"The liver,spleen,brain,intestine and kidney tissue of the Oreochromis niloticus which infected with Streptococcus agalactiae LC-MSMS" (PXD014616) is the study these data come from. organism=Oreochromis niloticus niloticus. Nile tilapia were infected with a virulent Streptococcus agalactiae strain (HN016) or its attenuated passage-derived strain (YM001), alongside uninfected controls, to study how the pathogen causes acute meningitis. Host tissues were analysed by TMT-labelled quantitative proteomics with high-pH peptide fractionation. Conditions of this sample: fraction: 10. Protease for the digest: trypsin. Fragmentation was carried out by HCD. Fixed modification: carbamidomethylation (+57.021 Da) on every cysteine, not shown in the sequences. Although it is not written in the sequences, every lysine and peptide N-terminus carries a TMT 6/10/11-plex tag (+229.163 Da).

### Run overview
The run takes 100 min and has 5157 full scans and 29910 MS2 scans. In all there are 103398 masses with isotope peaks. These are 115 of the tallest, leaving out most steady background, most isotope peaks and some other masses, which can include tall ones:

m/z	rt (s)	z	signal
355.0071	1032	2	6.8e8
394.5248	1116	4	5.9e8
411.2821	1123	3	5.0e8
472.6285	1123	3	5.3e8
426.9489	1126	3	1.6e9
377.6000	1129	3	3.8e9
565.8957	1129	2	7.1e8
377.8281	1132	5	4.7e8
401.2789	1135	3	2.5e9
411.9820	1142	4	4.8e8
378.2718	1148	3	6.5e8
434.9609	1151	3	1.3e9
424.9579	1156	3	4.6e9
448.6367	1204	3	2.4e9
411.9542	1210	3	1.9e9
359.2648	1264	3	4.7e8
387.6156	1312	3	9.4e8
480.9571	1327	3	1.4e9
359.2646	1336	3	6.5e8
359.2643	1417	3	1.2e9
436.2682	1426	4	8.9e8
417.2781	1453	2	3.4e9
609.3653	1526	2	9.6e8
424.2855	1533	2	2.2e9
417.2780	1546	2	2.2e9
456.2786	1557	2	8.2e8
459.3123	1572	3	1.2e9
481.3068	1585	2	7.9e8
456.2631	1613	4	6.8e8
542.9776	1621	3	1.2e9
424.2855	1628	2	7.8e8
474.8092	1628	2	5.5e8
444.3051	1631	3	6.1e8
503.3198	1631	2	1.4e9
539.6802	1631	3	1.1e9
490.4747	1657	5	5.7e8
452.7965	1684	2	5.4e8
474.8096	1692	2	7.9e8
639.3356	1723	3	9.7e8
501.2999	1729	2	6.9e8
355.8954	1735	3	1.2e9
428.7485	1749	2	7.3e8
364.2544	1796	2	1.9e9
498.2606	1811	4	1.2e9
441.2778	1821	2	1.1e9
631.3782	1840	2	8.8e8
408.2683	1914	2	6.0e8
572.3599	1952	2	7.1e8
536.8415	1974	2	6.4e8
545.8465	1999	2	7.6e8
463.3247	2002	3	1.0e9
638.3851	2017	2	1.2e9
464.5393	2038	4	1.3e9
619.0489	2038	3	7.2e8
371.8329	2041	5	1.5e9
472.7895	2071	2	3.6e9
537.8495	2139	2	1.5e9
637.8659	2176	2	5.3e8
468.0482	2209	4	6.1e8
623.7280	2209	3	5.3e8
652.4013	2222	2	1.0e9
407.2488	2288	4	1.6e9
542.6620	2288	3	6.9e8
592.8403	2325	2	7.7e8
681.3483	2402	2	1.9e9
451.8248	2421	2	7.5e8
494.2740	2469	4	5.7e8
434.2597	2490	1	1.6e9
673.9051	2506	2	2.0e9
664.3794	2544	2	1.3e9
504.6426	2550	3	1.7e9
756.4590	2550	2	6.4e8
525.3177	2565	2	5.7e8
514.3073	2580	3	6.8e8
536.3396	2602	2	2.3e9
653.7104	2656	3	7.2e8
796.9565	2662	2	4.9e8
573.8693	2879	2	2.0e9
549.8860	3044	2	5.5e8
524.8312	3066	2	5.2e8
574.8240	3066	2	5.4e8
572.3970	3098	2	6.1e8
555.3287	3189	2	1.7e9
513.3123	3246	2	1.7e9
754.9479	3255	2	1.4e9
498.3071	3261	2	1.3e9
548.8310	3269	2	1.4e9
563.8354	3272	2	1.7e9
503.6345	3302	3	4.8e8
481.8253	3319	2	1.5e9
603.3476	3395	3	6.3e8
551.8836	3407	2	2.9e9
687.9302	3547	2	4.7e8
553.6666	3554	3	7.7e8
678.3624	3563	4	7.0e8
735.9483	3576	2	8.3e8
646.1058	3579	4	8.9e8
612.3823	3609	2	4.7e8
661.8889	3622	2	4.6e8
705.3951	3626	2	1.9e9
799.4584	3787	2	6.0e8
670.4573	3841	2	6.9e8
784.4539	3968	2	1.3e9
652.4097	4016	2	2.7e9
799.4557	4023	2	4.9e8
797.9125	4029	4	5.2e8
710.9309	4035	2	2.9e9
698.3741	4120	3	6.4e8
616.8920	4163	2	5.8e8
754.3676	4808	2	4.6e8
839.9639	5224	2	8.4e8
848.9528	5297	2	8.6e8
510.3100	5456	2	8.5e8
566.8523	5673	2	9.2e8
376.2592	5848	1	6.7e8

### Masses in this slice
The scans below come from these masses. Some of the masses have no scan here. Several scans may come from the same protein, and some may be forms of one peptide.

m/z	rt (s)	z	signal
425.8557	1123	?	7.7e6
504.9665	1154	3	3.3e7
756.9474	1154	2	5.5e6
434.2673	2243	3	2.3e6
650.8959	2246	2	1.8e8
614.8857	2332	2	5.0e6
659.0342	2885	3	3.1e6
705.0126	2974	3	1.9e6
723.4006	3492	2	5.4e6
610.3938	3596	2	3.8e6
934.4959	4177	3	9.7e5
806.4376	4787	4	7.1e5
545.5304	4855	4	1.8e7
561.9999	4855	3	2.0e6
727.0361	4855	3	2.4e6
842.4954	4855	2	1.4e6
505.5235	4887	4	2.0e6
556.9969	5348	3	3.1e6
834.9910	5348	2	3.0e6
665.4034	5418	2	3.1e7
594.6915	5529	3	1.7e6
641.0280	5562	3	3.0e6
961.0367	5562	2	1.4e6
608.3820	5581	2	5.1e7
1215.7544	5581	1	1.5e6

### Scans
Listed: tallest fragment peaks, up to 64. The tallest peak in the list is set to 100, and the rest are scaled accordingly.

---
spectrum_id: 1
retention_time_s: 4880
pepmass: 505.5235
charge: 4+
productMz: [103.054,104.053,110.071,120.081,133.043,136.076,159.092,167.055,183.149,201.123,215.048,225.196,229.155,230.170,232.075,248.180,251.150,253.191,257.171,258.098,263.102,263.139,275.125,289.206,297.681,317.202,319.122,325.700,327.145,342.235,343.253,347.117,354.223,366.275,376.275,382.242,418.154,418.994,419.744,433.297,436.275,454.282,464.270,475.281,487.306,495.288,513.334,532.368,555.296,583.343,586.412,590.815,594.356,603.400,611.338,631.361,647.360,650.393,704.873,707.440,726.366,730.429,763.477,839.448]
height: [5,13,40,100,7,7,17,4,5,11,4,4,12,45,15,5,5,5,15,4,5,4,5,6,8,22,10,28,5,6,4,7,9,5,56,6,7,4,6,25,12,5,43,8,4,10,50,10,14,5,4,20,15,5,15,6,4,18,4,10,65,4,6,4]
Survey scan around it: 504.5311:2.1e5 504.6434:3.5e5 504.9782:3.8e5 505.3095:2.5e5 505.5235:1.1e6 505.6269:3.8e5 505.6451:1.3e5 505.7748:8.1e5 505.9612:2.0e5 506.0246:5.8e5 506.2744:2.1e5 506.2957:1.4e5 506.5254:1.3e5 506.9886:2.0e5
ID: SFFDIACWLHHK
Confidence: 99%
From: Cathepsin D (CTSD, A0A669DGX3)
Fragment annotation:
| m/z | ion |
|---|---|
| 110.071 | imm(H) |
| 120.081 | imm(F) |
| 133.043 | imm(C(cam)) |
| 159.092 | imm(W) |
| 230.170 | whole tag |
| 232.075 | int. AC |
| 251.150 | int. LH |
| 257.171 | y2^2 |
| 263.102 | int. FD |
| 275.125 | int. HH |
| 289.206 | a1 |
| 317.202 | b1 |
| 319.122 | int. CW-CO |
| 325.700 | y3^2 |
| 347.117 | int. CW |
| 376.275 | y1 |
| 382.242 | y4^2 |
| 418.154 | int. ACW |
| 436.275 | a2 |
| 464.270 | b2 |
| 475.281 | y5^2 |
| 513.334 | y2 |
| 555.296 | y6^2 |
| 583.343 | a3 |
| 590.815 | y7^2 |
| 611.338 | b3 |
| 647.360 | y8^2 |
| 650.393 | y3 |
| 704.873 | y9^2 |
| 726.366 | b4 |
| 763.477 | y4 |
| 839.448 | b5 |

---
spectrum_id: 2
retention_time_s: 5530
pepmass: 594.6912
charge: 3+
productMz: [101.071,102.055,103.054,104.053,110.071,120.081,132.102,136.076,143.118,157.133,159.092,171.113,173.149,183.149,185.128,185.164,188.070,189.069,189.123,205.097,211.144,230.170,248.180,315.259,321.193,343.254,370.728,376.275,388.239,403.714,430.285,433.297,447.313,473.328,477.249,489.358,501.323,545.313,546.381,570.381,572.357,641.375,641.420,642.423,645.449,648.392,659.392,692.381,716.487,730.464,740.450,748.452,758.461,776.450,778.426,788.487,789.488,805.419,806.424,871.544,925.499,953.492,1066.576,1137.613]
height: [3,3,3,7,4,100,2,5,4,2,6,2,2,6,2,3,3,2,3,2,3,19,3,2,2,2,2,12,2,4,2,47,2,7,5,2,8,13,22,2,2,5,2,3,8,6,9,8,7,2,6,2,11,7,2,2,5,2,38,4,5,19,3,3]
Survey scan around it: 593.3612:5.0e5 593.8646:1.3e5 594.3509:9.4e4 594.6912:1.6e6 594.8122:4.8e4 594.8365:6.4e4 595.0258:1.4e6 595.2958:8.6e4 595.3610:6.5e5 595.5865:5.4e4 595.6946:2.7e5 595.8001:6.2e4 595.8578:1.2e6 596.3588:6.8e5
ID: LSDFNFLAVLGK
Confidence: 99%
From: Protein kinase C (PRKCA, A0A669CED4)
Fragment annotation:
| m/z | ion |
|---|---|
| 120.081 | imm(F) |
| 143.118 | int. AV-CO |
| 157.133 | int. LA-CO |
| 171.113 | int. AV |
| 185.128 | int. LA |
| 230.170 | whole tag |
| 315.259 | a1 |
| 343.254 | b1 |
| 376.275 | y1 |
| 430.285 | b2 |
| 433.297 | y2 |
| 545.313 | b3 |
| 546.381 | y3 |
| 645.449 | y4 |
| 692.381 | b4 |
| 716.487 | y5 |
| 778.426 | a5 |
| 806.424 | b5 |
| 925.499 | a6 |
| 953.492 | b6 |
| 1066.576 | b7 |
| 1137.613 | b8 |

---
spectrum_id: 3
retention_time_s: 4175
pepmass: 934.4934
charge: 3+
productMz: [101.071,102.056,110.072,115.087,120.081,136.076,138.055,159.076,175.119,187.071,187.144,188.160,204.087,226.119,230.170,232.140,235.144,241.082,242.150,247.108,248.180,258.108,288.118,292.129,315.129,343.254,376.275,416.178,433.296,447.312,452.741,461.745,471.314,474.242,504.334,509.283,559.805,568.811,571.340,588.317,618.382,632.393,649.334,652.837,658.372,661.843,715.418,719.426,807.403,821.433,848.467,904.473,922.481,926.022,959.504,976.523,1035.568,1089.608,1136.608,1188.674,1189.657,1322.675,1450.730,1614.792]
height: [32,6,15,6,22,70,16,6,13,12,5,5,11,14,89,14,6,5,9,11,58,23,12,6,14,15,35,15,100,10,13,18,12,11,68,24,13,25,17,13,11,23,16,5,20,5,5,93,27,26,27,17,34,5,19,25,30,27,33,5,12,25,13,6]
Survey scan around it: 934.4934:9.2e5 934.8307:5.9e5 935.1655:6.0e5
ID: VGGQSYTLTGEQYVLQESQAGK
Confidence: 99%
From: Cathepsin D (CTSD, A0A669DGX3)
Fragment annotation:
| m/z | ion |
|---|---|
| 101.071 | imm(Q) |
| 102.056 | imm(E) |
| 136.076 | imm(Y) |
| 159.076 | int. TG |
| 187.071 | int. GE |
| 230.170 | whole tag |
| 242.150 | int. LQ |
| 258.108 | int. EQ |
| 288.118 | int. TGE |
| 292.129 | int. QY |
| 315.129 | int. GEQ |
| 376.275 | y1 |
| 416.178 | int. TGEQ |
| 433.296 | y2 |
| 504.334 | y3 |
| 571.340 | b4 |
| 632.393 | y4 |
| 658.372 | b5 |
| 719.426 | y5 |
| 821.433 | b6 |
| 848.467 | y6 |
| 904.473 | b7-H2O |
| 922.481 | b7 |
| 959.504 | y7-NH3 |
| 976.523 | y7 |
| 1035.568 | b8 |
| 1089.608 | y8 |
| 1136.608 | b9 |
| 1188.674 | y9 |
| 1322.675 | b11 |
| 1450.730 | b12 |

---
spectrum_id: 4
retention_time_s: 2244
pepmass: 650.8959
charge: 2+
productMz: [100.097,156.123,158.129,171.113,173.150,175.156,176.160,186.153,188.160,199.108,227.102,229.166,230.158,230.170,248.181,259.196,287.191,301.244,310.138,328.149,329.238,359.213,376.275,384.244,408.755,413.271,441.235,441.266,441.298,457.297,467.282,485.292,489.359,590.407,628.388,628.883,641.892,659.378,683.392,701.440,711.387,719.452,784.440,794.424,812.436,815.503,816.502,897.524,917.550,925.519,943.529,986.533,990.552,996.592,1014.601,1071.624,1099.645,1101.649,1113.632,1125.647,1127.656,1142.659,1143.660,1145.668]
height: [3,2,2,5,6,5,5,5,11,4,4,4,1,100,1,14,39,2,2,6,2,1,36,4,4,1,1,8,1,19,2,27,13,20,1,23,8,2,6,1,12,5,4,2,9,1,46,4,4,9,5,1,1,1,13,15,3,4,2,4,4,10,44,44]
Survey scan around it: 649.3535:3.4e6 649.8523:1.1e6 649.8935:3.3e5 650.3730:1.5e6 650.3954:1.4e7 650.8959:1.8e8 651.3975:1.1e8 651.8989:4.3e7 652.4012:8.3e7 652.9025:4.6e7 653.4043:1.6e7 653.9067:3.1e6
ID: GPTPETLK
Confidence: 99%
From: Cathepsin D (CTSD, A0A669DGX3)
Fragment annotation:
| m/z | ion |
|---|---|
| 171.113 | int. PT-CO |
| 199.108 | int. PT |
| 227.102 | int. PE |
| 230.170 | whole tag |
| 259.196 | a1 |
| 287.191 | b1 |
| 310.138 | int. TPE-H2O |
| 328.149 | int. TPE |
| 376.275 | y1 |
| 384.244 | b2 |
| 408.755 | y5^2 |
| 441.235 | int. PETL |
| 457.297 | a3 |
| 467.282 | b3-H2O |
| 485.292 | b3 |
| 489.359 | y2 |
| 590.407 | y3 |
| 641.892 | precursor-H2O^2 |
| 683.392 | a5 |
| 701.440 | y4-H2O |
| 711.387 | b5 |
| 719.452 | y4 |
| 784.440 | a6 |
| 794.424 | b6-H2O |
| 812.436 | b6 |
| 816.502 | y5 |
| 897.524 | a7 |
| 917.550 | y6 |
| 925.519 | b7 |
| 996.592 | y7-H2O |
| 1014.601 | y7 |

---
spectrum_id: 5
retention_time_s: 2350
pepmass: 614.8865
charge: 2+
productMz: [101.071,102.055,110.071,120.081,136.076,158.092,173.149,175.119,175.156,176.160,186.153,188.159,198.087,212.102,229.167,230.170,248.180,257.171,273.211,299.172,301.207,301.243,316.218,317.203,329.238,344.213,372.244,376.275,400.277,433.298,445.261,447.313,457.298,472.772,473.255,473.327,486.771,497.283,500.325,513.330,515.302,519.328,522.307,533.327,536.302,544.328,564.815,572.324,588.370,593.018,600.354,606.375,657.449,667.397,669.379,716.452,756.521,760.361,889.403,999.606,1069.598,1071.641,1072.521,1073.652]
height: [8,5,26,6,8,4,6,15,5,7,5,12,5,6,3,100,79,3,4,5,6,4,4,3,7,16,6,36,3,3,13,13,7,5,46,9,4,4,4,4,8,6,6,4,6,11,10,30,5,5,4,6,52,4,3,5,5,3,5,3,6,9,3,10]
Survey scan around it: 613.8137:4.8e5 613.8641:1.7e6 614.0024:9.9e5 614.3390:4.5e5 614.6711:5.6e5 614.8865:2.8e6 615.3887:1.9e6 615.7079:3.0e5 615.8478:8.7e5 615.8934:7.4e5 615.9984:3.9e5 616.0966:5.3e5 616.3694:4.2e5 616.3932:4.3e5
ID: NEVPLAK
Confidence: 99%
From: Cadherin 2 (CDH2, A0A669CG15)
Fragment annotation:
| m/z | ion |
|---|---|
| 102.055 | imm(E) |
| 230.170 | whole tag |
| 316.218 | a1 |
| 344.213 | b1 |
| 376.275 | y1 |
| 445.261 | a2 |
| 447.313 | y2 |
| 473.255 | b2 |
| 544.328 | a3 |
| 572.324 | b3 |
| 606.375 | precursor-NH3^2 |
| 657.449 | y4 |
| 669.379 | b4 |
| 756.521 | y5 |

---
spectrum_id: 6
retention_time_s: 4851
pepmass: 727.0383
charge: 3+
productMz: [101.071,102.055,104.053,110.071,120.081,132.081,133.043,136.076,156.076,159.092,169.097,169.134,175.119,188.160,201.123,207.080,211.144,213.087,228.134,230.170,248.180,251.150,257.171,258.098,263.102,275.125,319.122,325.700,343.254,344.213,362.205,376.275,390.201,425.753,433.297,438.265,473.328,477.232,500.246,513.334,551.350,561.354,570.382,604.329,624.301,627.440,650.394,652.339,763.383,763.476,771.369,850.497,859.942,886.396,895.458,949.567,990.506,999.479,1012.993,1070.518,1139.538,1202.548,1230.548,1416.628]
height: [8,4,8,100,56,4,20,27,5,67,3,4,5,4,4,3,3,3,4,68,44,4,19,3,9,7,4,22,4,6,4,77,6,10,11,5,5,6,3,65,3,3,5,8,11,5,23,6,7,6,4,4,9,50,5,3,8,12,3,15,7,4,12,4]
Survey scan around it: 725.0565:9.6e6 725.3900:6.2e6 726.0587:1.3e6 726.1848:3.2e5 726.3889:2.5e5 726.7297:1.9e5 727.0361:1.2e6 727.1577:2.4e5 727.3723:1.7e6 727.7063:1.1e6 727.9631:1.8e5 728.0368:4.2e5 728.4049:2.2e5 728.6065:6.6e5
Relative to scan 1, this peptide measures about 160.03 Da heavier. Recurring here: that scan's y1, y2, y2^2, y3, y3^2 and y4. Moved by the same mass: that scan's b1 to 477.232 (b2 here), b2 to 624.301 (b3 here), b3 to 771.369 (b4 here), b4 to 886.396 (b5 here), b5 to 999.479 (b6 here).
ID: CSFFDIACWLHHK
Confidence: 99%
From: Cathepsin D (CTSD, A0A669DGX3)
Fragment annotation:
| m/z | ion |
|---|---|
| 110.071 | imm(H) |
| 120.081 | imm(F) |
| 133.043 | imm(C(cam)) |
| 159.092 | imm(W) |
| 230.170 | whole tag |
| 251.150 | int. LH |
| 257.171 | y2^2 |
| 263.102 | int. FD |
| 275.125 | int. HH |
| 325.700 | y3^2 |
| 362.205 | a1 |
| 376.275 | y1 |
| 390.201 | b1 |
| 477.232 | b2 |
| 513.334 | y2 |
| 624.301 | b3 |
| 650.394 | y3 |
| 763.476 | y4 |
| 771.369 | b4 |
| 886.396 | b5 |
| 895.458 | y12^2 |
| 999.479 | b6 |
| 1070.518 | b7 |
| 1202.548 | a8 |
| 1230.548 | b8 |
| 1416.628 | b9 |

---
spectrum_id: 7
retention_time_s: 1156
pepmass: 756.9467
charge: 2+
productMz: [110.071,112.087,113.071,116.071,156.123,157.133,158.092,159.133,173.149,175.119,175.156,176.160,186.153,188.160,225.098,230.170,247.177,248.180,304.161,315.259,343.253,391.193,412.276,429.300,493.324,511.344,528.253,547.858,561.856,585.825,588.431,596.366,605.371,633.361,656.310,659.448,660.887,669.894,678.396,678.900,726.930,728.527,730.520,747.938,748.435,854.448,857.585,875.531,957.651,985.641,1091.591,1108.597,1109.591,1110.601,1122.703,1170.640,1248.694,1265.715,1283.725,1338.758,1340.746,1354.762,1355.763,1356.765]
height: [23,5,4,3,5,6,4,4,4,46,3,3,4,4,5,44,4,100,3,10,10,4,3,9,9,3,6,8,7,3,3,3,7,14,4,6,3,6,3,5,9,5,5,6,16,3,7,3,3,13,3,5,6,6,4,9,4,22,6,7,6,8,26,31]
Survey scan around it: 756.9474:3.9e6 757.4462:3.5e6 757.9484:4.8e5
ID: LILPYRHSER
Confidence: 55%
From: Myosin IXB (MYO9B, I3J098), if the peptide is right
Fragment annotation:
| m/z | ion |
|---|---|
| 110.071 | imm(H) |
| 112.087 | imm(R-NH3) |
| 158.092 | y1-NH3 |
| 175.119 | y1 |
| 230.170 | whole tag |
| 304.161 | y2 |
| 315.259 | a1 |
| 343.253 | b1 |
| 391.193 | y3 |
| 493.324 | b6^2 |
| 528.253 | y4 |
| 561.856 | b7^2 |
| 585.825 | y9^2 |
| 596.366 | b8-H2O^2 |
| 605.371 | b8^2 |
| 660.887 | b9-H2O^2 |
| 669.894 | b9^2 |
| 747.938 | precursor-H2O^2 |
| 748.435 | precursor-NH3^2 |
| 957.651 | a6 |
| 985.641 | b6 |
| 1122.703 | b7 |
| 1170.640 | y9 |
| 1338.758 | b9 |

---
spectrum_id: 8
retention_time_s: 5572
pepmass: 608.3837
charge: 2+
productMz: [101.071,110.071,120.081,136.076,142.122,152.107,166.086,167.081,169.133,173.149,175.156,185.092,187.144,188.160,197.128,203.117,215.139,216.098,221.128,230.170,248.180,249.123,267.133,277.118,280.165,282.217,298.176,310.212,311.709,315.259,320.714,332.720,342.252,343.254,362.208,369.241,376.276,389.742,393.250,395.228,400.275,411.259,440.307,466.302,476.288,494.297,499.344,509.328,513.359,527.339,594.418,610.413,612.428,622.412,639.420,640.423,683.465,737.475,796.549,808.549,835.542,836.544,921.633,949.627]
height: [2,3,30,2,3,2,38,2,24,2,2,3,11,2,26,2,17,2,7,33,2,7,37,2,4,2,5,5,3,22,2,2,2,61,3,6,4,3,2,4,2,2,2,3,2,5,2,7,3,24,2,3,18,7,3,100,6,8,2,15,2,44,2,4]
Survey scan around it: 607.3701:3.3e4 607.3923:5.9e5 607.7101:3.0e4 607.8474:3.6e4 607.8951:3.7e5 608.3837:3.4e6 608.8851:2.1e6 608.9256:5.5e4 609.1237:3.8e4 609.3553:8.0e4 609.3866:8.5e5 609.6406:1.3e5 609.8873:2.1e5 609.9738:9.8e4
ID: IPSLPVITF
Confidence: 99%
From: Cathepsin D (CTSD, A0A669DGX3)
Fragment annotation:
| m/z | ion |
|---|---|
| 120.081 | imm(F) |
| 166.086 | y1 |
| 167.081 | int. PS-H2O |
| 169.133 | int. PV-CO |
| 185.092 | int. PS |
| 187.144 | int. IT-CO |
| 197.128 | int. PV |
| 215.139 | int. IT |
| 230.170 | whole tag |
| 249.123 | y2-H2O |
| 267.133 | y2 |
| 280.165 | int. PSL-H2O |
| 298.176 | int. PSL |
| 310.212 | int. LPV |
| 315.259 | a1 |
| 343.254 | b1 |
| 362.208 | y3-H2O |
| 395.228 | int. PSLP |
| 411.259 | int. PVIT |
| 440.307 | b2 |
| 494.297 | int. PSLPV |
| 499.344 | a3 |
| 509.328 | b3-H2O |
| 527.339 | b3 |
| 612.428 | a4 |
| 622.412 | b4-H2O |
| 640.423 | b4 |
| 737.475 | b5 |
| 808.549 | a6 |
| 836.544 | b6 |
| 921.633 | a7 |
| 949.627 | b7 |

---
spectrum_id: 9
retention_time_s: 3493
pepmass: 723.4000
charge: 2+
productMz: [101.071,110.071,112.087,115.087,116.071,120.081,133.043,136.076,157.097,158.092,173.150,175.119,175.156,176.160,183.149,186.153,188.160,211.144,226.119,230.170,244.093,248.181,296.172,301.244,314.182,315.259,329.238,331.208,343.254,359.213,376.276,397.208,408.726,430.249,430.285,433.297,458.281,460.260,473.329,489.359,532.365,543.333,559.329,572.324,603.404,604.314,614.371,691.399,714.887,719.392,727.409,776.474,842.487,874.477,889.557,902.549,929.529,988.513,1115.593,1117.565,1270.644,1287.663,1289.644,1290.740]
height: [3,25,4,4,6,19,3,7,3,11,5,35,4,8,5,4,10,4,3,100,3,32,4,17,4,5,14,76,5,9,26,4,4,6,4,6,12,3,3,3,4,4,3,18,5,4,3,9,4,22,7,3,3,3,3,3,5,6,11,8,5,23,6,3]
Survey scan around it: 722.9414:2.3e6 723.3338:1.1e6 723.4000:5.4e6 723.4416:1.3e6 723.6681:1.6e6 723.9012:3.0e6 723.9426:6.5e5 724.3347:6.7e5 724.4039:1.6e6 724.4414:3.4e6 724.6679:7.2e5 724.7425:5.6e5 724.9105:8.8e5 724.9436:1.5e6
ID: VENFPIADGVR
Confidence: 99%
From: Carbonic anhydrase (LOC100698193, I3JGP6)
Fragment annotation:
| m/z | ion |
|---|---|
| 112.087 | imm(R-NH3) |
| 120.081 | imm(F) |
| 157.097 | int. GV |
| 158.092 | y1-NH3 |
| 175.119 | y1 |
| 183.149 | int. PI-CO |
| 211.144 | int. PI |
| 230.170 | whole tag |
| 244.093 | int. EN |
| 301.244 | a1 |
| 314.182 | y3-NH3 |
| 329.238 | b1 |
| 331.208 | y3 |
| 397.208 | int. PIAD |
| 430.285 | a2 |
| 458.281 | b2 |
| 572.324 | b3 |
| 691.399 | a4 |
| 714.887 | precursor-NH3^2 |
| 719.392 | b4 |
| 727.409 | y7 |
| 874.477 | y8 |
| 929.529 | b6 |
| 988.513 | y9 |
| 1115.593 | b8 |
| 1117.565 | y10 |

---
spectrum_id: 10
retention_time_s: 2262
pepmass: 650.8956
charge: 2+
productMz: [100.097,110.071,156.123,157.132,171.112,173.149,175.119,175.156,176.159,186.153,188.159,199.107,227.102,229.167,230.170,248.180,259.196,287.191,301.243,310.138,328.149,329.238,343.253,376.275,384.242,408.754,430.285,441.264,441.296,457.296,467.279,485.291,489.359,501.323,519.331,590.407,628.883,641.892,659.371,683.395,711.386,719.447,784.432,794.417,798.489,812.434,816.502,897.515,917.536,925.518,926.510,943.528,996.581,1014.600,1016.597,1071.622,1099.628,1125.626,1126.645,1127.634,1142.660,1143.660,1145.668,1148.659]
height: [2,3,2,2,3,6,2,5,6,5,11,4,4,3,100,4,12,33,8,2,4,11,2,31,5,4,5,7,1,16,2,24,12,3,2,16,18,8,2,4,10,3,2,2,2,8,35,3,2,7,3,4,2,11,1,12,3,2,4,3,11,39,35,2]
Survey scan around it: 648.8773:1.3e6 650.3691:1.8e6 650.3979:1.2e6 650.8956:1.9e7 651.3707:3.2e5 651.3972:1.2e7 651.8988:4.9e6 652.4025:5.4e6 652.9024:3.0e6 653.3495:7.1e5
Same precursor as scan 4 and at about the same time. Recurring here: scan 4's b7, y1, y2, y3, y4, y5, y5^2 and y7.
ID: GPTPETLK
Confidence: 99%
From: Cathepsin D (CTSD, A0A669DGX3)
Fragment annotation:
| m/z | ion |
|---|---|
| 171.112 | int. PT-CO |
| 199.107 | int. PT |
| 227.102 | int. PE |
| 230.170 | whole tag |
| 259.196 | a1 |
| 287.191 | b1 |
| 310.138 | int. TPE-H2O |
| 328.149 | int. TPE |
| 376.275 | y1 |
| 384.242 | b2 |
| 408.754 | y5^2 |
| 457.296 | a3 |
| 467.279 | b3-H2O |
| 485.291 | b3 |
| 489.359 | y2 |
| 590.407 | y3 |
| 641.892 | precursor-H2O^2 |
| 683.395 | a5 |
| 711.386 | b5 |
| 719.447 | y4 |
| 794.417 | b6-H2O |
| 798.489 | y5-H2O |
| 812.434 | b6 |
| 816.502 | y5 |
| 925.518 | b7 |
| 1014.600 | y7 |

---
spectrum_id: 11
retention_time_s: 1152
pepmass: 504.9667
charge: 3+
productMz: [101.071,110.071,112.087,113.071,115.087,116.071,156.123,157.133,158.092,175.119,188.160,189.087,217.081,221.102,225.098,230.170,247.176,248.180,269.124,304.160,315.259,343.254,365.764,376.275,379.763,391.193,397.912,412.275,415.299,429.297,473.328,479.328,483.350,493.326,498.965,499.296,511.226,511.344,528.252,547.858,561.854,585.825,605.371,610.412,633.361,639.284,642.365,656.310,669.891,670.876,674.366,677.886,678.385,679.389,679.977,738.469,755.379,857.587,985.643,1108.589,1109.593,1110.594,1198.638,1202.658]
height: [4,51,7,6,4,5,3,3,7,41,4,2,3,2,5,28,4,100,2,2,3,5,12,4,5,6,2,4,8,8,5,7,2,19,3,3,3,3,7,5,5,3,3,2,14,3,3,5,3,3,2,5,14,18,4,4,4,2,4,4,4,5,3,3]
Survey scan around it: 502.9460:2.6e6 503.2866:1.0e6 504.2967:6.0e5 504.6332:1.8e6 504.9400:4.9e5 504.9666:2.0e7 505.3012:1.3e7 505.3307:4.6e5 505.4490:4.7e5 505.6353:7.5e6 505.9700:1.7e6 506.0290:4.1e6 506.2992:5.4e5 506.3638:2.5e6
ID: LILPYRHSER
Confidence: 70%
From: Myosin IXB (MYO9B, I3J098), if the peptide is right
Fragment annotation:
| m/z | ion |
|---|---|
| 110.071 | imm(H) |
| 112.087 | imm(R-NH3) |
| 158.092 | y1-NH3 |
| 175.119 | y1 |
| 230.170 | whole tag |
| 304.160 | y2 |
| 315.259 | a1 |
| 343.254 | b1 |
| 391.193 | y3 |
| 493.326 | b6^2 |
| 498.965 | precursor-H2O^3 |
| 499.296 | precursor-NH3^3 |
| 511.226 | y4-NH3 |
| 528.252 | y4 |
| 561.854 | b7^2 |
| 585.825 | y9^2 |
| 605.371 | b8^2 |
| 669.891 | b9^2 |
| 985.643 | b6 |

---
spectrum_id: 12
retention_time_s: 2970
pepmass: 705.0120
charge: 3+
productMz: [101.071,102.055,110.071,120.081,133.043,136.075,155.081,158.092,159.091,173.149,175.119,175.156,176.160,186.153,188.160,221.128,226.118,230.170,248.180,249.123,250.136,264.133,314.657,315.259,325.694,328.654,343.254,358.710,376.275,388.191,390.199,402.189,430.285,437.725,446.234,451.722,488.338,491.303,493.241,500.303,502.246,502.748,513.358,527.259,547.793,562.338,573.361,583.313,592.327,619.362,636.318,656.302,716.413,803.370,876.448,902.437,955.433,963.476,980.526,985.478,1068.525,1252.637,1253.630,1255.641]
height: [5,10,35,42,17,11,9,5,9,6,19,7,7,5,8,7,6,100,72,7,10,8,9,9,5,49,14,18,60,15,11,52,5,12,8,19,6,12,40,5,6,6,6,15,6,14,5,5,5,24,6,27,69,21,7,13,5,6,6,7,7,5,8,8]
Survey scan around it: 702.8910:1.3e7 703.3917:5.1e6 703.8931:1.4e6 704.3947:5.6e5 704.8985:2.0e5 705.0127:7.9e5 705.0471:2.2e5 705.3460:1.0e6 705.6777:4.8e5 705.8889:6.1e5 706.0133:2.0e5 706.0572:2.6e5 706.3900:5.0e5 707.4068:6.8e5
ID: CHEFVTFSCPGADK
Confidence: 99%
From: Protein kinase C (PRKCA, A0A669CED4)
Fragment annotation:
| m/z | ion |
|---|---|
| 102.055 | imm(E) |
| 110.071 | imm(H) |
| 120.081 | imm(F) |
| 133.043 | imm(C(cam)) |
| 155.081 | int. PG |
| 221.128 | int. TF-CO |
| 226.118 | int. PGA |
| 230.170 | whole tag |
| 249.123 | int. TF |
| 264.133 | b2^2 |
| 328.654 | b3^2 |
| 358.710 | y5^2 |
| 376.275 | y1 |
| 390.199 | b1 |
| 402.189 | b4^2 |
| 451.722 | b5^2 |
| 491.303 | y2 |
| 493.241 | b6-H2O^2 |
| 502.246 | b6^2 |
| 502.748 | b6^2 iso1 |
| 527.259 | b2 |
| 562.338 | y3 |
| 619.362 | y4 |
| 656.302 | b3 |
| 716.413 | y5 |
| 803.370 | b4 |
| 876.448 | y6 |
| 902.437 | b5 |
| 963.476 | y7 |
| 985.478 | b6-H2O |

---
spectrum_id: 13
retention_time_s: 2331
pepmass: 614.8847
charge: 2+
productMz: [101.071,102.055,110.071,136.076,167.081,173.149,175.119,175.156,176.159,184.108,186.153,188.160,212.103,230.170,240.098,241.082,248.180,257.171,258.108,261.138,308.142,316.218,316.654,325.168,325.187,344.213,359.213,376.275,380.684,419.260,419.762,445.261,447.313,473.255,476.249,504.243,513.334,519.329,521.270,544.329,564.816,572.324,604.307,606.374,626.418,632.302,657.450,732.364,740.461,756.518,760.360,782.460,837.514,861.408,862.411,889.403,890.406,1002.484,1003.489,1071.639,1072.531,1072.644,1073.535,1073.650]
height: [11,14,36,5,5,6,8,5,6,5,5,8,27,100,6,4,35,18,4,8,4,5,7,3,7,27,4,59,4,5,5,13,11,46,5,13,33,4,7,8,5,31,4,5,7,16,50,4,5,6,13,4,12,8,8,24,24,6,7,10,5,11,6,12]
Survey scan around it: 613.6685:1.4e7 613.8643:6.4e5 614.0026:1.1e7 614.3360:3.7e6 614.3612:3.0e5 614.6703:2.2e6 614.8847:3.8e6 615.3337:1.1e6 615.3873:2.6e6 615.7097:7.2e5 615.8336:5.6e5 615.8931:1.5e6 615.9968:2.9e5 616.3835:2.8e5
Same precursor as scan 5 and at about the same time. The peaks in common include scan 5's b1, b2, b3, y1, y2, y4 and y5.
ID: NEVPLAK
Confidence: 98%
From: Cadherin 2 (CDH2, A0A669CG15)
Fragment annotation:
| m/z | ion |
|---|---|
| 102.055 | imm(E) |
| 230.170 | whole tag |
| 316.218 | a1 |
| 344.213 | b1 |
| 376.275 | y1 |
| 445.261 | a2 |
| 447.313 | y2 |
| 473.255 | b2 |
| 544.329 | a3 |
| 572.324 | b3 |
| 606.374 | precursor-NH3^2 |
| 657.450 | y4 |
| 756.518 | y5 |
| 782.460 | b5 |
Probable second peptide in the scan: NCQQELPNLHK/3 at m/z 613.67, with b2 504.243, y2 513.334, y3 626.418, b3 632.302, y4 740.461, b4 760.360, y5 837.514, b5 889.403, b6 1002.484

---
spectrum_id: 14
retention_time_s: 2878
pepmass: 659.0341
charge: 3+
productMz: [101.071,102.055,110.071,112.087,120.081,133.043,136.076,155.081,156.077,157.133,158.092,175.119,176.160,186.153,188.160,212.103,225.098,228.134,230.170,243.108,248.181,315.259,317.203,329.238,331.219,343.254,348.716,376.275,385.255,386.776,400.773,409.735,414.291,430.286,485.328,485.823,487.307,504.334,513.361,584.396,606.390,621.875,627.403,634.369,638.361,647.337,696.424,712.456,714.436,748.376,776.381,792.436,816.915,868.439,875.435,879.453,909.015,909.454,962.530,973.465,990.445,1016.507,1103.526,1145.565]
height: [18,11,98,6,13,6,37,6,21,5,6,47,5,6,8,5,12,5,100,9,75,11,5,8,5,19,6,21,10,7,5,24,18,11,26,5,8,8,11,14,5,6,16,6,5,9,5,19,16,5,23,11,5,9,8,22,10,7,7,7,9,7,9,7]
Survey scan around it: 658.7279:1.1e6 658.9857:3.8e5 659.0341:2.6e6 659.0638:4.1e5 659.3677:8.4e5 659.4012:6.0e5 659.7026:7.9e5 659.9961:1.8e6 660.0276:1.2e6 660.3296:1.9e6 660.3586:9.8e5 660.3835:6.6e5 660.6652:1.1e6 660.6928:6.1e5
ID: LAVNSVTAGDYNRPLR
Confidence: 99%
From: Translin (TSN, A0A669D7B3)
Fragment annotation:
| m/z | ion |
|---|---|
| 112.087 | imm(R-NH3) |
| 136.076 | imm(Y) |
| 158.092 | y1-NH3 |
| 175.119 | y1 |
| 230.170 | whole tag |
| 315.259 | a1 |
| 343.254 | b1 |
| 385.255 | y3 |
| 409.735 | y6^2 |
| 414.291 | b2 |
| 513.361 | b3 |
| 627.403 | b4 |
| 696.424 | b5-H2O |
| 714.436 | b5 |
| 1145.565 | y10-NH3 |
Probable second peptide in the scan: VGVVQYSHSGTFQAIR/3 at m/z 660.03, with b3 485.328, b4 584.396, y5 634.369, b5 712.456, y7 792.436

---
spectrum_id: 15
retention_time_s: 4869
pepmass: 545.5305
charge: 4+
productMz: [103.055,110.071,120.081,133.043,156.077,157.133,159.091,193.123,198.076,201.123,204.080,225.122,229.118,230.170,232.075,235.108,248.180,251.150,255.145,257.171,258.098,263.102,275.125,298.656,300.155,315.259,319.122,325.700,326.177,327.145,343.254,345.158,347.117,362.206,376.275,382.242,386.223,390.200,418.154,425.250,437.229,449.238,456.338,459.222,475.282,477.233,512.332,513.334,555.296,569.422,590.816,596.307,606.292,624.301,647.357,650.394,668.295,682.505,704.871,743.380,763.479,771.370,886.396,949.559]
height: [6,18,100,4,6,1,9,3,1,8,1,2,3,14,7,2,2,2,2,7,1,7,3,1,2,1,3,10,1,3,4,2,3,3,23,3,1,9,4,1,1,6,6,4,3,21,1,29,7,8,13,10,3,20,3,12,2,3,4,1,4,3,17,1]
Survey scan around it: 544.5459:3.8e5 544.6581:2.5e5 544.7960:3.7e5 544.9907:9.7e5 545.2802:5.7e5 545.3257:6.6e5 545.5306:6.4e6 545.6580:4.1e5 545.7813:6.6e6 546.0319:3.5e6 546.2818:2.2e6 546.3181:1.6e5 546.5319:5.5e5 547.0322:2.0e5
The same neutral mass as scan 6, at another charge and at about the same time. The peaks in common include that scan's b4, b5, y1, y2, y2^2, y3, y3^2 and y4.
ID: CSFFDIACWLHHK
Confidence: 99%
From: Cathepsin D (CTSD, A0A669DGX3)
Fragment annotation:
| m/z | ion |
|---|---|
| 110.071 | imm(H) |
| 120.081 | imm(F) |
| 133.043 | imm(C(cam)) |
| 159.091 | imm(W) |
| 201.123 | int. DI-CO |
| 204.080 | int. AC-CO |
| 229.118 | int. DI |
| 230.170 | whole tag |
| 232.075 | int. AC |
| 235.108 | int. SF |
| 251.150 | int. LH |
| 257.171 | y2^2 |
| 263.102 | int. FD |
| 275.125 | int. HH |
| 300.155 | int. DIA |
| 319.122 | int. CW-CO |
| 325.700 | y3^2 |
| 345.158 | int. IAC |
| 347.117 | int. CW |
| 362.206 | a1 |
| 376.275 | y1 |
| 382.242 | y4^2 |
| 390.200 | b1 |
| 418.154 | int. ACW |
| 437.229 | int. WLH |
| 449.238 | a2 |
| 459.222 | b2-H2O |
| 475.282 | y5^2 |
| 477.233 | b2 |
| 513.334 | y2 |
| 555.296 | y6^2 |
| 590.816 | y7^2 |
| 596.307 | a3 |
| 606.292 | b3-H2O |
| 624.301 | b3 |
| 647.357 | y8^2 |
| 650.394 | y3 |
| 704.871 | y9^2 |
| 743.380 | a4 |
| 763.479 | y4 |
| 771.370 | b4 |
| 886.396 | b5 |
| 949.559 | y5 |

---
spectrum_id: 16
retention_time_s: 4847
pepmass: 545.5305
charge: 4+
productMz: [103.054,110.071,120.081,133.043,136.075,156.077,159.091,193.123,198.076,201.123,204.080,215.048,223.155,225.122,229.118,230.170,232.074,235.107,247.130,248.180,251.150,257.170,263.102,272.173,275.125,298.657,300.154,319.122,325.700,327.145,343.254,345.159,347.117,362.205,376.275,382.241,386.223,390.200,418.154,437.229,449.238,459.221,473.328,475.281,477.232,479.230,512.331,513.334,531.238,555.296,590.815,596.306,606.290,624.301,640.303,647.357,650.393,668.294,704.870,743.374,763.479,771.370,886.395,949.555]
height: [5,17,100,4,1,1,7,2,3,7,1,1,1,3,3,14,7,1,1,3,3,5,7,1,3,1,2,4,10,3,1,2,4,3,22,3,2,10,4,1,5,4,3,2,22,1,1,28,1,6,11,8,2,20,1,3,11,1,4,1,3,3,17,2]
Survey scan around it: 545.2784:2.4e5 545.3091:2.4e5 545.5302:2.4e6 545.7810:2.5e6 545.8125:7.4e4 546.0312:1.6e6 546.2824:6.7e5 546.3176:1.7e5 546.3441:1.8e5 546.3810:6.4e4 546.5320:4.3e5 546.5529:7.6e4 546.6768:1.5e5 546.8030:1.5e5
The same precursor as scan 15 and at about the same time. The peaks in common include scan 15's y4, y4^2, y5, y5^2, y6^2, y7^2, y8^2 and y9^2.
ID: CSFFDIACWLHHK
Confidence: 99%
From: Cathepsin D (CTSD, A0A669DGX3)
Fragment annotation:
| m/z | ion |
|---|---|
| 110.071 | imm(H) |
| 120.081 | imm(F) |
| 133.043 | imm(C(cam)) |
| 159.091 | imm(W) |
| 201.123 | int. DI-CO |
| 204.080 | int. AC-CO |
| 223.155 | int. LH-CO |
| 229.118 | int. DI |
| 230.170 | whole tag |
| 232.074 | int. AC |
| 235.107 | int. SF |
| 247.130 | int. HH-CO |
| 251.150 | int. LH |
| 257.170 | y2^2 |
| 263.102 | int. FD |
| 275.125 | int. HH |
| 300.154 | int. DIA |
| 319.122 | int. CW-CO |
| 325.700 | y3^2 |
| 345.159 | int. IAC |
| 347.117 | int. CW |
| 362.205 | a1 |
| 376.275 | y1 |
| 382.241 | y4^2 |
| 390.200 | b1 |
| 418.154 | int. ACW |
| 437.229 | int. WLH |
| 449.238 | a2 |
| 459.221 | b2-H2O |
| 475.281 | y5^2 |
| 477.232 | b2 |
| 513.334 | y2 |
| 531.238 | int. IACW |
| 555.296 | y6^2 |
| 590.815 | y7^2 |
| 596.306 | a3 |
| 606.290 | b3-H2O |
| 624.301 | b3 |
| 647.357 | y8^2 |
| 650.393 | y3 |
| 704.870 | y9^2 |
| 743.374 | a4 |
| 763.479 | y4 |
| 771.370 | b4 |
| 886.395 | b5 |
| 949.555 | y5 |

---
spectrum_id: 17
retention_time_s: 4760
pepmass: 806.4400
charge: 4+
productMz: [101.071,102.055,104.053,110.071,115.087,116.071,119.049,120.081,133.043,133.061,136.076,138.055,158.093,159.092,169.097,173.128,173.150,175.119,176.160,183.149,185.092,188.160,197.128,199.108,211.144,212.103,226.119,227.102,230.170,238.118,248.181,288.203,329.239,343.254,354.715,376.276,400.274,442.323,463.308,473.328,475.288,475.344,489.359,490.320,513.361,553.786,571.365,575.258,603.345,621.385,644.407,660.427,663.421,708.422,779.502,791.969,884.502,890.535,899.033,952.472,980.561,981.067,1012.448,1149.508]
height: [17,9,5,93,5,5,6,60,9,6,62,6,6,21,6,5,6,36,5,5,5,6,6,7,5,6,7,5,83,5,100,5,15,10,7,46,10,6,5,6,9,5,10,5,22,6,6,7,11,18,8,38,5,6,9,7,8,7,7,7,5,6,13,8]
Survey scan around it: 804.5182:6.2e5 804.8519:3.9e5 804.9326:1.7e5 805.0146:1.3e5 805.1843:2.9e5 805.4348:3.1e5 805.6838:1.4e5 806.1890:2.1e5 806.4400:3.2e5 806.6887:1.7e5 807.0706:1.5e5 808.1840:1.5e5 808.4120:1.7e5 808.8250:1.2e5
ID: VLAQQDKPPFLTYLHSCFQTVDR at M+1
Confidence: 99%
From: Protein kinase C (PRKCA, A0A669CED4)
Fragment annotation:
| m/z | ion |
|---|---|
| 101.071 | imm(Q) |
| 110.071 | imm(H) |
| 120.081 | imm(F) |
| 133.043 | imm(C(cam)) |
| 136.076 | imm(Y) |
| 158.093 | y1-NH3 |
| 175.119 | y1 |
| 230.170 | whole tag |
| 329.239 | b1 |
| 442.323 | b2 |
| 513.361 | b3 |
| 575.258 | y9^2 |
| 621.385 | b7^2 |
| 791.969 | b10^2 |
| 884.502 | b6 |
| 899.033 | b12^2 |
| 980.561 | b13^2 |
| 981.067 | b13^2 iso1 |
| 1012.448 | y8 |
| 1149.508 | y9 |

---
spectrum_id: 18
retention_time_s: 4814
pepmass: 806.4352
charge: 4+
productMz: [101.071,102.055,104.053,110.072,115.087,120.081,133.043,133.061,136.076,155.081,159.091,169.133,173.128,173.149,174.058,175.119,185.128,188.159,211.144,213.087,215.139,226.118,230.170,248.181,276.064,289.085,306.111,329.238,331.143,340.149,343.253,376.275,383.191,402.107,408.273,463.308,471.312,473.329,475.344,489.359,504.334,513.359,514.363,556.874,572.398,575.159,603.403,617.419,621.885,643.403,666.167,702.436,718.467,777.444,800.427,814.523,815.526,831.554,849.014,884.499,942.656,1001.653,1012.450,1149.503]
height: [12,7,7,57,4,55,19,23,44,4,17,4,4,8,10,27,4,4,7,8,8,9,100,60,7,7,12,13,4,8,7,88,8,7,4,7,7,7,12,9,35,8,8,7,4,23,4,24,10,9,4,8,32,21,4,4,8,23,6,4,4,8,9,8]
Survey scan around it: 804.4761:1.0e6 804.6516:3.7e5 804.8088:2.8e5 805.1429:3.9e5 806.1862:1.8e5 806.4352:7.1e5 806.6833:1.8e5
ID: VLAQQDKPPFLTYLHSCFQTVDR at M+1
Confidence: 55%
From: Protein kinase C (PRKCA, A0A669CED4), if the peptide is right
Fragment annotation:
| m/z | ion |
|---|---|
| 101.071 | imm(Q) |
| 110.072 | imm(H) |
| 120.081 | imm(F) |
| 133.043 | imm(C(cam)) |
| 136.076 | imm(Y) |
| 175.119 | y1 |
| 230.170 | whole tag |
| 329.238 | b1 |
| 383.191 | y6^2 |
| 513.359 | b3 |
| 514.363 | b3 iso1 |
| 884.499 | b6 |
| 1012.450 | y8 |
| 1149.503 | y9 |

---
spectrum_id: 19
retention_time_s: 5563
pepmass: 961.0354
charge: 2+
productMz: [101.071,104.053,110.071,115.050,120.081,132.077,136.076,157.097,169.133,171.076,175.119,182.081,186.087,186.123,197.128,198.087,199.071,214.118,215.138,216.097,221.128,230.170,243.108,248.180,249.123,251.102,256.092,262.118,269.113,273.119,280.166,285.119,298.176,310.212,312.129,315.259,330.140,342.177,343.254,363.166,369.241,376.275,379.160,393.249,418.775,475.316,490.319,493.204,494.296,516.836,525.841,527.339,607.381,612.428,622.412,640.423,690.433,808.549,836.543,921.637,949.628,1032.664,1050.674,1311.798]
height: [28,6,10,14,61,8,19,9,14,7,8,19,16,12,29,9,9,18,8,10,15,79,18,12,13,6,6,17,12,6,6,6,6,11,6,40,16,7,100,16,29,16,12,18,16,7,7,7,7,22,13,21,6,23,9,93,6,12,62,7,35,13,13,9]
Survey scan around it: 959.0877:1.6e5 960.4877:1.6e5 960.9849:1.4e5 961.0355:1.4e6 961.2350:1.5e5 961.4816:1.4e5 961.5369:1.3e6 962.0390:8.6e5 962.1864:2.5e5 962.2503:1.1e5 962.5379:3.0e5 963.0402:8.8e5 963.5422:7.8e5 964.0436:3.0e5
Against scan 8, this peptide measures about 705.30 Da heavier. Shared peaks include that scan's b1, b3, b4, b6 and b7.
ID: IPSLPVITFNVGGQSY
Confidence: 99%
From: Cathepsin D (CTSD, A0A669DGX3)
Fragment annotation:
| m/z | ion |
|---|---|
| 101.071 | imm(Q) |
| 115.050 | int. GG |
| 120.081 | imm(F) |
| 136.076 | imm(Y) |
| 157.097 | int. VG |
| 169.133 | int. PV-CO |
| 182.081 | y1 |
| 186.087 | int. GQ |
| 186.123 | int. NV-CO |
| 197.128 | int. PV |
| 198.087 | int. QS-H2O |
| 214.118 | int. NV |
| 215.138 | int. IT |
| 216.097 | int. QS |
| 221.128 | int. TF-CO |
| 230.170 | whole tag |
| 243.108 | int. GGQ |
| 249.123 | int. TF |
| 251.102 | y2-H2O |
| 262.118 | int. FN |
| 269.113 | y2 |
| 273.119 | int. GQS |
| 280.166 | int. PSL-H2O |
| 298.176 | int. PSL |
| 310.212 | int. LPV |
| 315.259 | a1 |
| 330.140 | int. GGQS |
| 342.177 | int. VGGQ |
| 343.254 | b1 |
| 363.166 | int. TFN |
| 379.160 | y3-H2O |
| 493.204 | y5-H2O |
| 494.296 | int. PSLPV |
| 527.339 | b3 |
| 607.381 | int. PSLPVI |
| 612.428 | a4 |
| 622.412 | b4-H2O |
| 640.423 | b4 |
| 808.549 | a6 |
| 836.543 | b6 |
| 921.637 | a7 |
| 949.628 | b7 |
| 1032.664 | b8-H2O |
| 1050.674 | b8 |
| 1311.798 | b10 |

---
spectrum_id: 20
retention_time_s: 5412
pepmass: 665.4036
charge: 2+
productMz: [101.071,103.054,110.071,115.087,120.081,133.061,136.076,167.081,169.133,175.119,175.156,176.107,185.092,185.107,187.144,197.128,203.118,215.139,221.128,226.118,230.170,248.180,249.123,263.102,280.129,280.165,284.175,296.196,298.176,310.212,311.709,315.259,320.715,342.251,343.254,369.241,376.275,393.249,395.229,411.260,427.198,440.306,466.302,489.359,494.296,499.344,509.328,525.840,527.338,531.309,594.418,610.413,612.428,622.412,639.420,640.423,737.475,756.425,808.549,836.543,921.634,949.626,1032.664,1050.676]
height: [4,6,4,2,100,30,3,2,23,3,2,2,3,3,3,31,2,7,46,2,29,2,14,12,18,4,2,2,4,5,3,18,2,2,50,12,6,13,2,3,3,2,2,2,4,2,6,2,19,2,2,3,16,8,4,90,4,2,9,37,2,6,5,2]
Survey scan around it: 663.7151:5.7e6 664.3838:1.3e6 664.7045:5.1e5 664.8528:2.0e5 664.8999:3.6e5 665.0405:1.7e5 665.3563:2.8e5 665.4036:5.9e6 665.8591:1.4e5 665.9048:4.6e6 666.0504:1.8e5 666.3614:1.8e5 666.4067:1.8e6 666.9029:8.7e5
Against scan 8, this peptide measures about 114.04 Da heavier. The peaks in common include scan 8's b1, b2, b3, b4, b5, b6 and b7. Moved by the same mass: scan 8's y1 to 280.129 (y2 here).
ID: IPSLPVITFN
Confidence: 99%
From: Cathepsin D (CTSD, A0A669DGX3)
Fragment annotation:
| m/z | ion |
|---|---|
| 120.081 | imm(F) |
| 133.061 | y1 |
| 167.081 | int. PS-H2O |
| 169.133 | int. PV-CO |
| 185.092 | int. PS |
| 187.144 | int. IT-CO |
| 197.128 | int. PV |
| 215.139 | int. IT |
| 221.128 | int. TF-CO |
| 230.170 | whole tag |
| 249.123 | int. TF |
| 263.102 | y2-NH3 |
| 280.129 | y2 |
| 280.165 | int. PSL-H2O |
| 298.176 | int. PSL |
| 310.212 | int. LPV |
| 315.259 | a1 |
| 343.254 | b1 |
| 395.229 | int. PSLP |
| 411.260 | int. PVIT |
| 440.306 | b2 |
| 494.296 | int. PSLPV |
| 499.344 | a3 |
| 509.328 | b3-H2O |
| 527.338 | b3 |
| 612.428 | a4 |
| 622.412 | b4-H2O |
| 640.423 | b4 |
| 737.475 | b5 |
| 808.549 | a6 |
| 836.543 | b6 |
| 921.634 | a7 |
| 949.626 | b7 |
| 1032.664 | b8-H2O |
| 1050.676 | b8 |

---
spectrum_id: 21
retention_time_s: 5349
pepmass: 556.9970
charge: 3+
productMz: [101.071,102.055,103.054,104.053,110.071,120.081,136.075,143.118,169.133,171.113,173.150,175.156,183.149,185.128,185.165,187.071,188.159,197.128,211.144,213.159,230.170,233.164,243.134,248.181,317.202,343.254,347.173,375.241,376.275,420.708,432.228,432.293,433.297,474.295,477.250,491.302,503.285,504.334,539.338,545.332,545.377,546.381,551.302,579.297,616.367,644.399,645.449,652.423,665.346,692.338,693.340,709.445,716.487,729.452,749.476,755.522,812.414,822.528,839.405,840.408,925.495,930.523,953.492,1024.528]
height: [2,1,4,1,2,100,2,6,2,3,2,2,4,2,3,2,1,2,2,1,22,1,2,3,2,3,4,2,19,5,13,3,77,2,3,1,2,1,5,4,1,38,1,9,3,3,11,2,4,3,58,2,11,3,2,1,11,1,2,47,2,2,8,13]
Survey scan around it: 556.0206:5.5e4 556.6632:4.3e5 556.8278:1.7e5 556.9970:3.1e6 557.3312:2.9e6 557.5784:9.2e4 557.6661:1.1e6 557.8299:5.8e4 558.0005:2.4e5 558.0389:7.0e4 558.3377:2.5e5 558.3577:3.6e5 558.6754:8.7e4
Against scan 2, this peptide measures about 113.08 Da lighter. Recurring here: that scan's y1, y2, y3, y4 and y5. Shifted by that mass: that scan's b2 to 317.202 (b1 here), b3 to 432.228 (b2 here), b4 to 579.297 (b3 here), b5 to 693.340 (b4 here), b6 to 840.408 (b5 here).
ID: SDFNFLAVLGK
Confidence: 99%
From: Protein kinase C (PRKCA, A0A669CED4)
Fragment annotation:
| m/z | ion |
|---|---|
| 120.081 | imm(F) |
| 143.118 | int. AV-CO |
| 171.113 | int. AV |
| 185.128 | int. LA |
| 185.165 | int. VL-CO |
| 213.159 | int. VL |
| 230.170 | whole tag |
| 317.202 | b1 |
| 376.275 | y1 |
| 432.228 | b2 |
| 433.297 | y2 |
| 546.381 | y3 |
| 551.302 | a3 |
| 579.297 | b3 |
| 645.449 | y4 |
| 665.346 | a4 |
| 693.340 | b4 |
| 716.487 | y5 |
| 812.414 | a5 |
| 840.408 | b5 |
| 925.495 | a6 |
| 953.492 | b6 |
| 1024.528 | b7 |

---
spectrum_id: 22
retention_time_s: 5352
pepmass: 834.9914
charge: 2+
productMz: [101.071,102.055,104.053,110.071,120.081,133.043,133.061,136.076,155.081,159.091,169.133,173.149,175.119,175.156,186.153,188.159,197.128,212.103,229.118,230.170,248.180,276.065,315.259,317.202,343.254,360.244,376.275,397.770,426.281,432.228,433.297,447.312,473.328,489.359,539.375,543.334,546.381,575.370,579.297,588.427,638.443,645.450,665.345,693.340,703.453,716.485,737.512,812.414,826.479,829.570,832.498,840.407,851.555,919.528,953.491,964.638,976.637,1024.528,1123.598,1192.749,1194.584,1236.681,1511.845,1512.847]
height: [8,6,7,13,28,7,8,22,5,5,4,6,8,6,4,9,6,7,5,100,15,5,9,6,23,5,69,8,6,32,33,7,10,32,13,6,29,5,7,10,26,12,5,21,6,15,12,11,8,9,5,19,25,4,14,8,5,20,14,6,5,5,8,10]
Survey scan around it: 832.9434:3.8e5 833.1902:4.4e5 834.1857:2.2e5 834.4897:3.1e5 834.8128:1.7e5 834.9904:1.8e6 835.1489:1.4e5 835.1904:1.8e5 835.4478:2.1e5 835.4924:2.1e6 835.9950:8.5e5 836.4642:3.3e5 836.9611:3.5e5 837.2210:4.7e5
Same neutral mass as scan 21, in a different charge state and at about the same time. The peaks in common include scan 21's b5, b6, b7, y1, y2, y3, y4 and y5.
ID: SDFNFLAVLGK
Confidence: 99%
From: Protein kinase C (PRKCA, A0A669CED4)
Fragment annotation:
| m/z | ion |
|---|---|
| 120.081 | imm(F) |
| 230.170 | whole tag |
| 317.202 | b1 |
| 376.275 | y1 |
| 432.228 | b2 |
| 433.297 | y2 |
| 546.381 | y3 |
| 579.297 | b3 |
| 645.450 | y4 |
| 665.345 | a4 |
| 693.340 | b4 |
| 716.485 | y5 |
| 812.414 | a5 |
| 826.479 | precursor-NH3^2 |
| 829.570 | y6 |
| 840.407 | b5 |
| 953.491 | b6 |
| 976.637 | y7 |
| 1024.528 | b7 |
| 1123.598 | b8 |
| 1236.681 | b9 |

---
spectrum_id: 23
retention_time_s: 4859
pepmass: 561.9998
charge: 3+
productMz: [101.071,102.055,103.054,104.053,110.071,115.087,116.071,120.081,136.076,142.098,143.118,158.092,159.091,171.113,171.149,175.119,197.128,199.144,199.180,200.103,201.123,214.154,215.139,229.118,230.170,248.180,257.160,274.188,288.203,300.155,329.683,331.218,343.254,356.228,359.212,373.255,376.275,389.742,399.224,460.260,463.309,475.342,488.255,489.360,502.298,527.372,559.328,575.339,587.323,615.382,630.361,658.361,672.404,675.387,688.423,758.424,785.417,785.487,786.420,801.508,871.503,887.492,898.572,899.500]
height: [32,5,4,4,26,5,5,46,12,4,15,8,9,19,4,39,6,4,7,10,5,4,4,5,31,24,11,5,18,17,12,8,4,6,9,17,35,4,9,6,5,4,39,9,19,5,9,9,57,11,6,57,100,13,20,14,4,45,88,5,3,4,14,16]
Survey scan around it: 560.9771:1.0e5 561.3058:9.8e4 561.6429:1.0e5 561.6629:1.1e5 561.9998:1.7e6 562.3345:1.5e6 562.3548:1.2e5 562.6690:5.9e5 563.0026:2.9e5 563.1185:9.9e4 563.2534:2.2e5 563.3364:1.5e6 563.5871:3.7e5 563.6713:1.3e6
ID: EEVAQILGIEVVR
Confidence: 99%
From: Translin (TSN, A0A669D7B3)
Fragment annotation:
| m/z | ion |
|---|---|
| 101.071 | imm(Q) |
| 102.055 | imm(E) |
| 143.118 | int. VA-CO |
| 158.092 | y1-NH3 |
| 171.113 | int. VA |
| 171.149 | int. VV-CO |
| 175.119 | y1 |
| 199.144 | int. VV |
| 200.103 | int. AQ |
| 201.123 | int. EV-CO |
| 229.118 | int. EV |
| 230.170 | whole tag |
| 257.160 | y2-NH3 |
| 274.188 | y2 |
| 300.155 | int. EVA |
| 331.218 | a1 |
| 356.228 | y3-NH3 |
| 359.212 | b1 |
| 373.255 | y3 |
| 399.224 | int. GIEV |
| 460.260 | a2 |
| 488.255 | b2 |
| 502.298 | y4 |
| 559.328 | a3 |
| 587.323 | b3 |
| 615.382 | y5 |
| 658.361 | b4 |
| 672.404 | y6 |
| 758.424 | a5 |
| 785.487 | y7 |
| 786.420 | b5 |
| 871.503 | a6 |
| 898.572 | y8 |
| 899.500 | b6 |

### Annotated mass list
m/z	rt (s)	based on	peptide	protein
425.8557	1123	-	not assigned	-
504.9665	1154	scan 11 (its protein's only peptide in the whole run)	LILPYRHSER (uncertain)	MYO9B, if the peptide is right (rests on one peptide)
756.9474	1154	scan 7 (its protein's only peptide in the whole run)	LILPYRHSER (uncertain)	MYO9B, if the peptide is right (rests on one peptide)
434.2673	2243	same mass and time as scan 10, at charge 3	GPTPETLK	CTSD
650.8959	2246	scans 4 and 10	GPTPETLK	CTSD
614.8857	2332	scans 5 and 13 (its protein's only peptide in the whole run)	NEVPLAK	CDH2 (rests on one peptide)
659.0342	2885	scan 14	LAVNSVTAGDYNRPLR	TSN
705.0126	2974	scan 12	CHEFVTFSCPGADK	PRKCA
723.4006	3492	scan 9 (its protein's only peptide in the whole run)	VENFPIADGVR	Carbonic anhydrase (I3JGP6) (rests on one peptide)
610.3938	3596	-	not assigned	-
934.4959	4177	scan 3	VGGQSYTLTGEQYVLQESQAGK	CTSD
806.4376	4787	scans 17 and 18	VLAQQDKPPFLTYLHSCFQTVDR at M+1	PRKCA
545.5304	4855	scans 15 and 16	CSFFDIACWLHHK	CTSD
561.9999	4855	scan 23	EEVAQILGIEVVR	TSN
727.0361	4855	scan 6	CSFFDIACWLHHK	CTSD
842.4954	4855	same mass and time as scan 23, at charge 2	EEVAQILGIEVVR	TSN
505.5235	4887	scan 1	SFFDIACWLHHK	CTSD
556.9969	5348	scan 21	SDFNFLAVLGK	PRKCA
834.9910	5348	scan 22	SDFNFLAVLGK	PRKCA
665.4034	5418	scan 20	IPSLPVITFN	CTSD
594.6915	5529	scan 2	LSDFNFLAVLGK	PRKCA
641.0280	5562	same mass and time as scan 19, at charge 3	IPSLPVITFNVGGQSY	CTSD
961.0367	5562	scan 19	IPSLPVITFNVGGQSY	CTSD
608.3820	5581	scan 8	IPSLPVITF	CTSD
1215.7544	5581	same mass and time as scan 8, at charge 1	IPSLPVITF	CTSD

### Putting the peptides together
- Scans 1, 3, 4, 6, 8, 10, 15, 16, 19 and 20: 7 peptides of Cathepsin D (CTSD, A0A669DGX3). These scans cover residues 66-73, 111-123 and 322-353 of its 400 residues.
- Scans 2, 12, 17, 21 and 22: 4 peptides of Protein kinase C (PRKCA, A0A669CED4). These scans cover residues 76-89, 338-349 and 392-414 of its 674 residues. Scan 18 may belong here too.
- Scans 14 and 23: 2 peptides of Translin (TSN, A0A669D7B3). These scans cover residues 170-182 and 207-222 of its 280 residues.